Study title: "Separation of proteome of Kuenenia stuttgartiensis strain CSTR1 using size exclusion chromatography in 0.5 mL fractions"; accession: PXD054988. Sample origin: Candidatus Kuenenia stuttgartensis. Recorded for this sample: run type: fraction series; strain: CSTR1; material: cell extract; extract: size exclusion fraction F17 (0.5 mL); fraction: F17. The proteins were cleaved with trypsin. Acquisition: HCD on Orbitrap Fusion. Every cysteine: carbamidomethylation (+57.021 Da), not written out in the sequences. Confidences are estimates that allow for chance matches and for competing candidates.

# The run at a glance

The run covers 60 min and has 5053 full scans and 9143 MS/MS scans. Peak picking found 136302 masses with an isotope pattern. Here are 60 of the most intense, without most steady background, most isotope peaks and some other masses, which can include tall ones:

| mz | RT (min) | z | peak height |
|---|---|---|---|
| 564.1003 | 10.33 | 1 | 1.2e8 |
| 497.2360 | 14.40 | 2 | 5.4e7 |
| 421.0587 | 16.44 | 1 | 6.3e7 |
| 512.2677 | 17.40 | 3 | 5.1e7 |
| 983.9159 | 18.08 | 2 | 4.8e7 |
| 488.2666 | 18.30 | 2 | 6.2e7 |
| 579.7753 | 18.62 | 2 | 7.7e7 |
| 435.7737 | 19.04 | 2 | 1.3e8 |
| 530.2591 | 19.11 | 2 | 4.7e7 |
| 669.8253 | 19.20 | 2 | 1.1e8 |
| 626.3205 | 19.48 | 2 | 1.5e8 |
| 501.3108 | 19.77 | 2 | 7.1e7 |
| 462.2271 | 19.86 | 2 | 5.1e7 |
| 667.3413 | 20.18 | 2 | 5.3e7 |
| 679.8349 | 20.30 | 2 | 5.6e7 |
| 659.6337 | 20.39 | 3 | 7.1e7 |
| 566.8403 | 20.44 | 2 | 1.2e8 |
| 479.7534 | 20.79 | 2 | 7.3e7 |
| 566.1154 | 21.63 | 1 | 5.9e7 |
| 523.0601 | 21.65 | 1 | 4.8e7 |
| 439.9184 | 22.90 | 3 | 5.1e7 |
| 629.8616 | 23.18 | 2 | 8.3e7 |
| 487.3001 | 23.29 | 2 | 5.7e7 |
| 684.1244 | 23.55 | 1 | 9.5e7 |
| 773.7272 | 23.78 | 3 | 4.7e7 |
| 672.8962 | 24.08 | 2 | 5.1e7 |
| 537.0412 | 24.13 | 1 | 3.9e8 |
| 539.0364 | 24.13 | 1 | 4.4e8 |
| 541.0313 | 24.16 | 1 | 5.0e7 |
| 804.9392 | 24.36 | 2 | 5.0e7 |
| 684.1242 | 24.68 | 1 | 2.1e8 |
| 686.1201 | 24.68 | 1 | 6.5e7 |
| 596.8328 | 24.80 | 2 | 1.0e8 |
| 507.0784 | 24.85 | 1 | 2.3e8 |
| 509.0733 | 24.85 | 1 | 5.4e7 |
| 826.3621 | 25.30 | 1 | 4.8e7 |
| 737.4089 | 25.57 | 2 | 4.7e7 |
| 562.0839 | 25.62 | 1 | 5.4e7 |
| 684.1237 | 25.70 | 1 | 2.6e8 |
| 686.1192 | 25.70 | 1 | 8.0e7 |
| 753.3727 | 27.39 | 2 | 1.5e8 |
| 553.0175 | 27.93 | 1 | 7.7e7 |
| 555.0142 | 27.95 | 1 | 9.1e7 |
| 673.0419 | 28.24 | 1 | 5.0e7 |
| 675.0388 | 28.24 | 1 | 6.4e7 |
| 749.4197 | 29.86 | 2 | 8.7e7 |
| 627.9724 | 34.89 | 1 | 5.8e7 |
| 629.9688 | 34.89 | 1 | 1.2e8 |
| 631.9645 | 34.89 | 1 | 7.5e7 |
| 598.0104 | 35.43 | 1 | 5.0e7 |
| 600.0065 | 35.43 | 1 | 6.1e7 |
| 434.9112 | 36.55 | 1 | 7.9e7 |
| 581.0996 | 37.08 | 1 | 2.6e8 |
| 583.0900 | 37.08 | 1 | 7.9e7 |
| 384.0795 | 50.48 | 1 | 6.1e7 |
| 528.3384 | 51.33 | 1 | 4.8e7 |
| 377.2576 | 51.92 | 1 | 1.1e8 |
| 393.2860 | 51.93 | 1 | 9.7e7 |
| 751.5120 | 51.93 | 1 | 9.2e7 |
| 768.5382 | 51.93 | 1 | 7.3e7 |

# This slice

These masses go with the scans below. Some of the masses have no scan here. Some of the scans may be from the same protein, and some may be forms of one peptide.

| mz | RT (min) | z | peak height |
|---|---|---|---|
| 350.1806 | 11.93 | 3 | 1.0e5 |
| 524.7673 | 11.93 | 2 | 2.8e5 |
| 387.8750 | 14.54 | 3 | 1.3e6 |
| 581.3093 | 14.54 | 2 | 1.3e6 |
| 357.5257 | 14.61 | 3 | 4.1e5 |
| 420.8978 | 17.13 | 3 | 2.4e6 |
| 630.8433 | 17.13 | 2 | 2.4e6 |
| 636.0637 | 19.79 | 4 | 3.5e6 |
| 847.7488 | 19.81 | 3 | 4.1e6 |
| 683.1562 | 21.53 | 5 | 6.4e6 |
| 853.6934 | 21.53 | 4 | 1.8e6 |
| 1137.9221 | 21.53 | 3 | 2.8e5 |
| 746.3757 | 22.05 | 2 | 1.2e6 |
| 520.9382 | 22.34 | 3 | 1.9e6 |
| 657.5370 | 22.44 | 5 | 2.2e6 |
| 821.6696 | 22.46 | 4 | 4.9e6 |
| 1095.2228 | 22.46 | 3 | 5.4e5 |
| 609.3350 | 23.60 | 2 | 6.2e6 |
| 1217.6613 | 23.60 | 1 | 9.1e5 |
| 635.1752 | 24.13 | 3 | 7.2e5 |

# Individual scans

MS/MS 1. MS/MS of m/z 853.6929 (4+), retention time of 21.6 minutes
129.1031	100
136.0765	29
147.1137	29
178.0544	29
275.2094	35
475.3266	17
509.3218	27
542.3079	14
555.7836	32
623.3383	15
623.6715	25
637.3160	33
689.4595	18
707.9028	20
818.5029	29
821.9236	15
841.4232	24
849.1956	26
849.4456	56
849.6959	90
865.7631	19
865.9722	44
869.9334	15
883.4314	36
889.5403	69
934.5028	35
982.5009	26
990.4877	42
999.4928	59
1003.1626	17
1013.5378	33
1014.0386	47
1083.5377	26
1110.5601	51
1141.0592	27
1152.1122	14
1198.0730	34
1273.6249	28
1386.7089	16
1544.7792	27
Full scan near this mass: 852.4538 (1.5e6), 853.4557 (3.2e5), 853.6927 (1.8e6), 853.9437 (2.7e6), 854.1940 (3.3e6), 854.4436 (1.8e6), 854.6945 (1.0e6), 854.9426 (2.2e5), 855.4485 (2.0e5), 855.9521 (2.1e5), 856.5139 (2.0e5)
Marked peaks: {"y1-H2O": 129.1031, "imm. Y": 136.0765, "y1": 147.1137, "y2": 275.2094, "y4": 475.3266, "y9^2+": 509.3218, "b5": 542.3079, "b10^2+": 555.7836, "y18^3+": 623.3383, "y18^3+ 13C": 623.6715, "b11^2+": 637.3160, "y6": 689.4595, "y13^2+": 707.9028, "y7": 818.5029, "b15^2+": 841.4232, "precursor-H2O^4+": 849.1956, "precursor-NH3^4+": 849.4456, "precursor-NH3^4+ 13C": 849.6959, "y17^2+": 865.9722, "b16^2+": 869.9334, "b8": 883.4314, "y8": 889.5403, "y18^2+": 934.5028, "b9": 982.5009, "b19-H2O^2+": 990.4877, "b19^2+": 999.4928, "y20^2+": 1013.5378, "y20^2+ 13C": 1014.0386, "b21^2+": 1083.5377, "b10": 1110.5601, "b23^2+": 1198.0730, "b11": 1273.6249, "b12": 1386.7089, "b14": 1544.7792}
Proposed peptide: SANLRPEDVQYISAHGTGTPANDKAETISIKK
Probability correct: 99%

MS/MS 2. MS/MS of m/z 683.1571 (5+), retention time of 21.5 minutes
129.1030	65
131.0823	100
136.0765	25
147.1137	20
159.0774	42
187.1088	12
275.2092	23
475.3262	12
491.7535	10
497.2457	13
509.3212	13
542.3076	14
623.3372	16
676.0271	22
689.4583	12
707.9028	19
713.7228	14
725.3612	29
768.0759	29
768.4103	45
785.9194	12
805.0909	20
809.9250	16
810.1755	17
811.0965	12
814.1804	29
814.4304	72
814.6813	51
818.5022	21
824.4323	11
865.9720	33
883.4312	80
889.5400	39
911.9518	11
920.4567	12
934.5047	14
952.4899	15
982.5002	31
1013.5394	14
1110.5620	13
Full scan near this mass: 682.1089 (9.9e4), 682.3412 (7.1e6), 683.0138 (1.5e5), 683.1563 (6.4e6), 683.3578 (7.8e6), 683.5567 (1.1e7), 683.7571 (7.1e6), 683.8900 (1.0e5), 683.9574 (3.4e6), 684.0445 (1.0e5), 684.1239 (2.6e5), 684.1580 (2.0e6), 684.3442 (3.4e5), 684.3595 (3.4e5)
Same neutral mass as scan 1, in a different charge state and at about the same time. Shared peaks include scan 1's y7, y8, y9^2+, y13^2+, y17^2+, y18^2+, y18^3+ and y20^2+.
Marked peaks: {"y1-H2O": 129.1030, "a2": 131.0823, "imm. Y": 136.0765, "y1": 147.1137, "b2": 159.0774, "y2": 275.2092, "y4": 475.3262, "b9^2+": 491.7535, "y9^2+": 509.3212, "b5": 542.3076, "y18^3+": 623.3372, "y20^3+": 676.0271, "y6": 689.4583, "y13^2+": 707.9028, "y21^3+": 713.7228, "y22^3+": 768.0759, "b7": 768.4103, "y7": 818.5022, "y17^2+": 865.9720, "b8": 883.4312, "y8": 889.5400, "b17-NH3^2+": 911.9518, "b17^2+": 920.4567, "y18^2+": 934.5047, "b9": 982.5002, "y20^2+": 1013.5394, "b10": 1110.5620}
Proposed peptide: SANLRPEDVQYISAHGTGTPANDKAETISIKK
Probability correct: 99%

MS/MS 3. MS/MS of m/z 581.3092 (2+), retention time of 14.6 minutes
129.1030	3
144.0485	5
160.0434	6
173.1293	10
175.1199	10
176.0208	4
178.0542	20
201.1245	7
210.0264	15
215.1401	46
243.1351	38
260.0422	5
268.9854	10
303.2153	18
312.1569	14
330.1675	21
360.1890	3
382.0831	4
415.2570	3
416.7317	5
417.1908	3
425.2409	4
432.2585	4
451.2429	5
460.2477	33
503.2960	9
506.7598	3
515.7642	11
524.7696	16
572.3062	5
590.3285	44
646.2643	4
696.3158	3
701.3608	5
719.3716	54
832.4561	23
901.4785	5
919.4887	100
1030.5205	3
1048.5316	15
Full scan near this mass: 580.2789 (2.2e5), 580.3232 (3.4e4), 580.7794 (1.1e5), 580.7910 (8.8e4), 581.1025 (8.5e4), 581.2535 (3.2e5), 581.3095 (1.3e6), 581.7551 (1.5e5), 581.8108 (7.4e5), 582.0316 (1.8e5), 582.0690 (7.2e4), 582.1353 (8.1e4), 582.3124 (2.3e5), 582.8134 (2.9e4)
Marked peaks: {"SL-CO internal": 173.1293, "y1": 175.1199, "SL internal": 201.1245, "a2": 215.1401, "b2": 243.1351, "y2": 303.2153, "b3-H2O": 312.1569, "b3": 330.1675, "y6^2+": 360.1890, "y7^2+": 416.7317, "b4-H2O": 425.2409, "y3": 432.2585, "y8-H2O^2+": 451.2429, "y8^2+": 460.2477, "y4": 503.2960, "y9-H2O^2+": 515.7642, "y9^2+": 524.7696, "precursor-H2O^2+": 572.3062, "y5": 590.3285, "y6-H2O": 701.3608, "y6": 719.3716, "y7": 832.4561, "y8-H2O": 901.4785, "y8": 919.4887, "y9-H2O": 1030.5205, "y9": 1048.5316}
Proposed peptide: LESLESAEKR
Probability correct: 99%

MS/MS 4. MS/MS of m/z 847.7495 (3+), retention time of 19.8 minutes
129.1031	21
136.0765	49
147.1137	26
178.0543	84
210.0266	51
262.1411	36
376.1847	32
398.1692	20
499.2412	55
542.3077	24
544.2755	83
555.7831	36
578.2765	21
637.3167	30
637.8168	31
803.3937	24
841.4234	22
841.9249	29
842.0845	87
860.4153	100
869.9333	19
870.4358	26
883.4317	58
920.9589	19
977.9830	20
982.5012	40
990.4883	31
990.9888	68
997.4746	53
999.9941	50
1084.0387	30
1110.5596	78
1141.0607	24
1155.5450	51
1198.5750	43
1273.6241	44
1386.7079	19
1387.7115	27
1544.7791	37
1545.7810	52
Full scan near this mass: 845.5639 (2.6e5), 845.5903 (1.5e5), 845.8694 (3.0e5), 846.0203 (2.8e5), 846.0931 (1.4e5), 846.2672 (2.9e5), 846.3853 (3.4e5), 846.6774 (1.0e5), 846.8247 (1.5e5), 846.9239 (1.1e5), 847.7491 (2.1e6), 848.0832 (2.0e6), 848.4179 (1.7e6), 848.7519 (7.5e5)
Compared with scan 1, the neutral mass is about 870.52 Da lighter. The peaks in common include scan 1's b10^2+, b11, b11^2+, b12, b14, b15^2+, b16^2+ and y1. Moved by the same mass, divided by the ion's charge: scan 1's y18^2+ to 499.2412 (y10^2+ here), y20^2+ to 578.2765 (y12^2+ here).
Marked peaks: {"y1-H2O": 129.1031, "imm. Y": 136.0765, "y1": 147.1137, "y2": 262.1411, "y3": 376.1847, "PAND internal": 398.1692, "y10^2+": 499.2412, "b5": 542.3077, "y5": 544.2755, "b10^2+": 555.7831, "y12^2+": 578.2765, "b11^2+": 637.3167, "b11^2+ 13C": 637.8168, "y8": 803.3937, "b15^2+": 841.4234, "b15^2+ 13C": 841.9249, "precursor-NH3^3+": 842.0845, "y9": 860.4153, "b16^2+": 869.9333, "b16^2+ 13C": 870.4358, "b8": 883.4317, "b9": 982.5012, "b19-H2O^2+": 990.4883, "b19-NH3^2+": 990.9888, "y10": 997.4746, "b10": 1110.5596, "y12": 1155.5450, "b11": 1273.6241, "b12": 1386.7079, "b12 13C": 1387.7115, "b14": 1544.7791, "b14 13C": 1545.7810}
Proposed peptide: SANLRPEDVQYISAHGTGTPANDK
Probability correct: 99%

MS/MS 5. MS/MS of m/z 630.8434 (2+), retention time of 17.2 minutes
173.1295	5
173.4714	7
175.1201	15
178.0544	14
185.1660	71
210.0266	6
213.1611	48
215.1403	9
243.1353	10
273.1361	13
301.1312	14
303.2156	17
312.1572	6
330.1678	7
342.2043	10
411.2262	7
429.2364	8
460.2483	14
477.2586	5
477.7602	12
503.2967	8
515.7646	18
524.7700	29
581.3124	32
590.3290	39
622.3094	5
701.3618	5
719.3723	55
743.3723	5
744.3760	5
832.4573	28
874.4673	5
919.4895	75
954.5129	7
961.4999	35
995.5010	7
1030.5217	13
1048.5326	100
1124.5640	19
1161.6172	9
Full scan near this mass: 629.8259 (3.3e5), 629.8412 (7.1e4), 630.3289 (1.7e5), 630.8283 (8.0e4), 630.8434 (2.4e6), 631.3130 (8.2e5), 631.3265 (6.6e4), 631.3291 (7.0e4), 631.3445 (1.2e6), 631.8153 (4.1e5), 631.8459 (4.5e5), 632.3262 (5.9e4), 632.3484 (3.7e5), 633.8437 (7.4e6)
Compared with scan 3, the neutral mass is about 99.07 Da heavier. The peaks in common include scan 3's y4, y5, y6, y7, y8, y8^2+, y9 and y9^2+. Moved by the same mass: that scan's b2 to 342.2043 (b3 here), b3 to 429.2364 (b4 here).
Marked peaks: {"y1": 175.1201, "a2": 185.1660, "b2": 213.1611, "LE-CO internal": 215.1403, "LE internal": 243.1353, "y2": 303.2156, "LES-H2O internal": 312.1572, "LES internal": 330.1678, "b3": 342.2043, "b4-H2O": 411.2262, "b4": 429.2364, "y8^2+": 460.2483, "y4": 503.2967, "y9-H2O^2+": 515.7646, "y9^2+": 524.7700, "y10^2+": 581.3124, "y5": 590.3290, "y6-H2O": 701.3618, "y6": 719.3723, "y7": 832.4573, "y8": 919.4895, "y9-H2O": 1030.5217, "y9": 1048.5326, "y10": 1161.6172}
Proposed peptide: VLESLESAEKR
Probability correct: 99%

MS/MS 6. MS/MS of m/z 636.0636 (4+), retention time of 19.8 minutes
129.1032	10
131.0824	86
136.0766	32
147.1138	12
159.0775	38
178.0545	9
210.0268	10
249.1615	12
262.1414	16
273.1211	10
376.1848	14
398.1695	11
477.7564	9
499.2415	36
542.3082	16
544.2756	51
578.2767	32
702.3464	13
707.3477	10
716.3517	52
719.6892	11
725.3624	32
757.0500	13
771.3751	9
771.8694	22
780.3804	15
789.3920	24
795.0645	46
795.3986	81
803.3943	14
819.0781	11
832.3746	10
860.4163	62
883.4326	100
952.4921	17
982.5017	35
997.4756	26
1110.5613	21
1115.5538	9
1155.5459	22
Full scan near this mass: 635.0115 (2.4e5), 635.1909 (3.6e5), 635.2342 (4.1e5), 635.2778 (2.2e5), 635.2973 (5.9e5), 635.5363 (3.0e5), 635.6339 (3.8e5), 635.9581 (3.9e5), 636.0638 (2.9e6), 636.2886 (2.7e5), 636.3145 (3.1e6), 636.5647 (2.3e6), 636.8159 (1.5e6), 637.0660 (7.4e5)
Same neutral mass as scan 4, at another charge and at about the same time. Shared peaks include that scan's y3, y5, y8, y9, y10, y10^2+, y12 and y12^2+.
Marked peaks: {"y1-H2O": 129.1032, "a2": 131.0824, "imm. Y": 136.0766, "y1": 147.1138, "b2": 159.0775, "y2": 262.1414, "b3": 273.1211, "y3": 376.1848, "PAND internal": 398.1695, "y10^2+": 499.2415, "b5": 542.3082, "y5": 544.2756, "y12^2+": 578.2767, "y7": 702.3464, "y14-H2O^2+": 707.3477, "y14^2+": 716.3517, "y21^3+": 757.0500, "y15-H2O^2+": 771.3751, "y15-NH3^2+": 771.8694, "y15^2+": 780.3804, "y22^3+": 795.0645, "y22^3+ 13C": 795.3986, "y8": 803.3943, "y9": 860.4163, "b8": 883.4326, "b9": 982.5017, "y10": 997.4756, "b10": 1110.5613, "y12": 1155.5459}
Proposed peptide: SANLRPEDVQYISAHGTGTPANDK
Probability correct: 99%

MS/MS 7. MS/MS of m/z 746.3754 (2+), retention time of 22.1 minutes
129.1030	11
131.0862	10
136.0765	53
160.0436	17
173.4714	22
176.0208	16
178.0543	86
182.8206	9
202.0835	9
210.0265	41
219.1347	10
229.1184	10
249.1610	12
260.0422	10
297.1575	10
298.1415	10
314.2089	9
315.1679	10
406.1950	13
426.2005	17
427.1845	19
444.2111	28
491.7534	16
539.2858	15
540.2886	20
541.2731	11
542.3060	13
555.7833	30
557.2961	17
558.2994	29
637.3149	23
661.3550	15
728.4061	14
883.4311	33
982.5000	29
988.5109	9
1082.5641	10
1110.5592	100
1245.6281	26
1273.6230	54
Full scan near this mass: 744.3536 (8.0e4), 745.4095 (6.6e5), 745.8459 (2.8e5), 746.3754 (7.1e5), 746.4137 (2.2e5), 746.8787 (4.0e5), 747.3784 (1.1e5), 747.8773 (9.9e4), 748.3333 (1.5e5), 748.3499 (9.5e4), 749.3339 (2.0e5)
Compared with scan 6, the neutral mass is about 1049.49 Da lighter. The peaks in common include scan 6's b5, b8, b9 and b10.
Marked peaks: {"imm. Y": 136.0765, "y2": 219.1347, "b9^2+": 491.7534, "b5": 542.3060, "b10^2+": 555.7833, "b11^2+": 637.3149, "b8": 883.4311, "b9": 982.5000, "a10": 1082.5641, "b10": 1110.5592, "a11": 1245.6281, "b11": 1273.6230}
Proposed peptide: SANLRPEDVQYIS
Probability correct: 85%

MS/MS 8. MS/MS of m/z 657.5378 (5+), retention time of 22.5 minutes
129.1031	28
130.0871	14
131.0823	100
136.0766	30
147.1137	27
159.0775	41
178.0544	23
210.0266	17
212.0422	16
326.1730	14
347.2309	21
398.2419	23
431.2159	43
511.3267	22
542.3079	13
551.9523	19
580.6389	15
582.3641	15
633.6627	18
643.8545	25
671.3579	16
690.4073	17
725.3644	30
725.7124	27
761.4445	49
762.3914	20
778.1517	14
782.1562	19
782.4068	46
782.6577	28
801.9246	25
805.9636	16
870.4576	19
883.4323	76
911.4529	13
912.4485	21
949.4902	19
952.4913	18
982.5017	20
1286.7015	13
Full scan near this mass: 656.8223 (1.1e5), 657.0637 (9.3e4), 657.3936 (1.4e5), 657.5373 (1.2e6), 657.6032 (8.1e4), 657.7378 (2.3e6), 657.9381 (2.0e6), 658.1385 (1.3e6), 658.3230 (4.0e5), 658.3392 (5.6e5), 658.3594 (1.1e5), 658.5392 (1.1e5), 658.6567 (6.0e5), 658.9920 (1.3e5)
Relative to scan 1, this peptide measures about 128.09 Da lighter. The peaks in common include that scan's b5, b8, b9 and y1. Moved by the same mass, divided by the ion's charge: scan 1's y4 to 347.2309 (y3 here), y7 to 690.4073 (y6 here), y8 to 761.4445 (y7 here), y13^2+ to 643.8545 (y12^2+ here), y17^2+ to 801.9246 (y16^2+ here).
Marked peaks: {"y1-H2O": 129.1031, "y1-NH3": 130.0871, "a2": 131.0823, "imm. Y": 136.0766, "y1": 147.1137, "b2": 159.0775, "y3": 347.2309, "ETIS internal": 431.2159, "b5": 542.3079, "y17^3+": 580.6389, "y12^2+": 643.8545, "y6": 690.4073, "y7": 761.4445, "y16^2+": 801.9246, "y17^2+": 870.4576, "b8": 883.4323, "b17-H2O^2+": 911.4529, "y19^2+": 949.4902, "b9": 982.5017, "y12": 1286.7015}
Proposed peptide: SANLRPEDVQYISAHGTGTPANDKAETISIK
Probability correct: 90%

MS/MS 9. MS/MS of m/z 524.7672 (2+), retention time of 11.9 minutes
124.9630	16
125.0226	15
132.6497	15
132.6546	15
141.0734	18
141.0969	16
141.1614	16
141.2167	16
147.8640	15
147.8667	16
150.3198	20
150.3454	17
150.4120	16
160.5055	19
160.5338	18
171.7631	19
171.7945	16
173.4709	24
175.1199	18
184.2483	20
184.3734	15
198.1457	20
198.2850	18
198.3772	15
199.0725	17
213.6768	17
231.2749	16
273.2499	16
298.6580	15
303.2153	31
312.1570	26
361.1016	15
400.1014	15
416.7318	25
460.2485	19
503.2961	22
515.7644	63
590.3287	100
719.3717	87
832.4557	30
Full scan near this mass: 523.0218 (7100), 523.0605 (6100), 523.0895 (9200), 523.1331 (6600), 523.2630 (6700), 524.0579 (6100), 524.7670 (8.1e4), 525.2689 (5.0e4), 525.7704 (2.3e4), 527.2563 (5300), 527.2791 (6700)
Against scan 3, this peptide measures about 113.08 Da lighter. The peaks in common include scan 3's y1, y2, y4, y5, y6, y7, y7^2+ and y8^2+.
Marked peaks: {"y1": 175.1199, "b2-H2O": 199.0725, "y2": 303.2153, "b3-H2O": 312.1570, "y7^2+": 416.7318, "y8^2+": 460.2485, "y4": 503.2961, "precursor-H2O^2+": 515.7644, "y5": 590.3287, "y6": 719.3717, "y7": 832.4557}
Proposed peptide: ESLESAEKR
Probability correct: 99%

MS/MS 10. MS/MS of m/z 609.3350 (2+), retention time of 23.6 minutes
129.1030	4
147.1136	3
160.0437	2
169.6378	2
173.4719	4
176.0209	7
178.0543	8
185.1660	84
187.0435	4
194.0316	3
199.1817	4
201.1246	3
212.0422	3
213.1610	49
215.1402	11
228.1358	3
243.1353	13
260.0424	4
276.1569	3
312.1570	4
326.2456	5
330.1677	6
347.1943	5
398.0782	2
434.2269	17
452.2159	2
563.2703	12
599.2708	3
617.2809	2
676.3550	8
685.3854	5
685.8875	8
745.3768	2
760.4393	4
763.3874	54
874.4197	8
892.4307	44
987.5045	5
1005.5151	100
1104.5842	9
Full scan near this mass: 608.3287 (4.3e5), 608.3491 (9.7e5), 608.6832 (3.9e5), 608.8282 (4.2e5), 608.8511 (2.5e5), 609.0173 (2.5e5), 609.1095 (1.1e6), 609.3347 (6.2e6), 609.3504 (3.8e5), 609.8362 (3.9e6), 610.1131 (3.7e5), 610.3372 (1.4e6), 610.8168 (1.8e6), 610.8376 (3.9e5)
Marked peaks: {"y1-H2O": 129.1030, "y1": 147.1136, "a2": 185.1660, "SL internal": 201.1246, "b2": 213.1610, "LE-CO internal": 215.1402, "LE internal": 243.1353, "y2": 276.1569, "b3": 326.2456, "y3-NH3": 330.1677, "y3": 347.1943, "y4": 434.2269, "y5": 563.2703, "y6": 676.3550, "y7-H2O": 745.3768, "y7": 763.3874, "y8-H2O": 874.4197, "y8": 892.4307, "y9-H2O": 987.5045, "y9": 1005.5151, "y10": 1104.5842}
Proposed peptide: LVLESLESAEK
Probability correct: 99%

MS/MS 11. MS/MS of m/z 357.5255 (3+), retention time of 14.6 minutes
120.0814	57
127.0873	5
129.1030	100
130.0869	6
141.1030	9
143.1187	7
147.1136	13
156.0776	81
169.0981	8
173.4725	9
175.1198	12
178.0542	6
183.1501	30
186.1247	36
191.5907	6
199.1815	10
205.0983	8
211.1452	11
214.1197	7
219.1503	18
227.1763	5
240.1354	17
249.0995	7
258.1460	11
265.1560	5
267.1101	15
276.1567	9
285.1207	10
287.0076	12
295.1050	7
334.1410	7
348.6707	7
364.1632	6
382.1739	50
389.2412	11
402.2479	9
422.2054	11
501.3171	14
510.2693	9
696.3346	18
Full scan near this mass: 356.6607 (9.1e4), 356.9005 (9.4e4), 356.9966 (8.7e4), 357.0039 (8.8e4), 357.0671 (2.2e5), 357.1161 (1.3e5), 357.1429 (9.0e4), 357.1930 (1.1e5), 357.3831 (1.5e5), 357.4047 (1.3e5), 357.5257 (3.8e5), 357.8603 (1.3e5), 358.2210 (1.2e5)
Marked peaks: {"imm. F": 120.0814, "y1": 156.0776, "y3^2+": 191.5907, "FG internal": 205.0983, "b2-NH3": 211.1452, "EK-H2O internal": 240.1354, "EK internal": 258.1460, "y2-H2O": 267.1101, "y2": 285.1207, "FGE internal": 334.1410, "y6^2+": 348.6707, "y3-H2O": 364.1632, "y3": 382.1739, "y7^2+": 422.2054, "y4": 510.2693, "y6": 696.3346}
Proposed peptide: KVFGEKPEH
Probability correct: 99%

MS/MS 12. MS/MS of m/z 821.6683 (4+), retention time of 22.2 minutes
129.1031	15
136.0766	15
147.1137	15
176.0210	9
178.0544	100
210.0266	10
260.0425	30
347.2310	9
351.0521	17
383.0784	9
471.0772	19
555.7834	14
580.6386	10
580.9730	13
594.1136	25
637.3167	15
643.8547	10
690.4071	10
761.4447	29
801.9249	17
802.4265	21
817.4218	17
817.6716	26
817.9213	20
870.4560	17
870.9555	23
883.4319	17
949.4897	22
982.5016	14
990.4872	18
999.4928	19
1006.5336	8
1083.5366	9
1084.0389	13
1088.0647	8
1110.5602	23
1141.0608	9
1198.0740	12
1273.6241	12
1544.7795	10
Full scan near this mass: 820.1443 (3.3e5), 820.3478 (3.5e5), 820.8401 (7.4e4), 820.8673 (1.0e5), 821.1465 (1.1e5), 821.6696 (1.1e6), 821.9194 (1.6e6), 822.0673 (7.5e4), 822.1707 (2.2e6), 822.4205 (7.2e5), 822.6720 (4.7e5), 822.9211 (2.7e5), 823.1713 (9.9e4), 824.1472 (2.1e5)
The same neutral mass as scan 8, at another charge and at about the same time. Shared peaks include that scan's y3, y6, y7, y12^2+, y16^2+, y17^2+, y17^3+ and y19^2+.
Marked peaks: {"y1-H2O": 129.1031, "imm. Y": 136.0766, "y1": 147.1137, "y3": 347.2310, "b10^2+": 555.7834, "y17^3+": 580.6386, "y17^3+ 13C": 580.9730, "b11^2+": 637.3167, "y12^2+": 643.8547, "y6": 690.4071, "y7": 761.4447, "y16^2+": 801.9249, "y16^2+ 13C": 802.4265, "precursor-NH3^4+": 817.4218, "precursor-NH3^4+ 13C": 817.6716, "precursor-NH3^4+ 13C2": 817.9213, "y17^2+": 870.4560, "y17^2+ 13C": 870.9555, "b8": 883.4319, "y19^2+": 949.4897, "b9": 982.5016, "b19-H2O^2+": 990.4872, "b19^2+": 999.4928, "b21^2+": 1083.5366, "b21^2+ 13C": 1084.0389, "b10": 1110.5602, "b23^2+": 1198.0740, "b11": 1273.6241, "b14": 1544.7795}
Proposed peptide: SANLRPEDVQYISAHGTGTPANDKAETISIK
Probability correct: 90%

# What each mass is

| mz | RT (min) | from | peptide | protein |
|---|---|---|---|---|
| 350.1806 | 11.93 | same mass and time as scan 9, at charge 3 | ESLESAEKR | fabF |
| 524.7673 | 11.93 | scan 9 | ESLESAEKR | fabF |
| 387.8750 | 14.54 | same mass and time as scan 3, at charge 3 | LESLESAEKR | fabF |
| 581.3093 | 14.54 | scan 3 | LESLESAEKR | fabF |
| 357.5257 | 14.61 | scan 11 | KVFGEKPEH | fabF |
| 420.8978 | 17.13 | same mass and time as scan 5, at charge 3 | VLESLESAEKR | fabF |
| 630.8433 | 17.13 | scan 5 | VLESLESAEKR | fabF |
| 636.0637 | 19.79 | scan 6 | SANLRPEDVQYISAHGTGTPANDK | fabF |
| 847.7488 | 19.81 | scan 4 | SANLRPEDVQYISAHGTGTPANDK | fabF |
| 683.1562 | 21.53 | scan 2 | SANLRPEDVQYISAHGTGTPANDKAETISIKK | fabF |
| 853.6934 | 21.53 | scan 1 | SANLRPEDVQYISAHGTGTPANDKAETISIKK | fabF |
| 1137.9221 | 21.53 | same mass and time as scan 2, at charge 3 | SANLRPEDVQYISAHGTGTPANDKAETISIKK | fabF |
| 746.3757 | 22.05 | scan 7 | SANLRPEDVQYIS | fabF |
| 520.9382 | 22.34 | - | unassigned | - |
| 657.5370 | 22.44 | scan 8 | SANLRPEDVQYISAHGTGTPANDKAETISIK | fabF |
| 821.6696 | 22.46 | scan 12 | SANLRPEDVQYISAHGTGTPANDKAETISIK | fabF |
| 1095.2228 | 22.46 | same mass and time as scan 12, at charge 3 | SANLRPEDVQYISAHGTGTPANDKAETISIK | fabF |
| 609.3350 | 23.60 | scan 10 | LVLESLESAEK | fabF |
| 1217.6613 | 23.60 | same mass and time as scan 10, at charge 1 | LVLESLESAEK | fabF |
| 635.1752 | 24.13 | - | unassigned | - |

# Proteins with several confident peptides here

- Scans 1, 2, 3, 4, 5, 6, 7, 8, 9, 10, 11 and 12: 9 peptides of 3-oxoacyl-[acyl-carrier-protein] synthase 2 (fabF, Q1Q2X4, Kuenenia stuttgartiensis). These scans cover residues 231-242 and 282-321 of its 406 residues.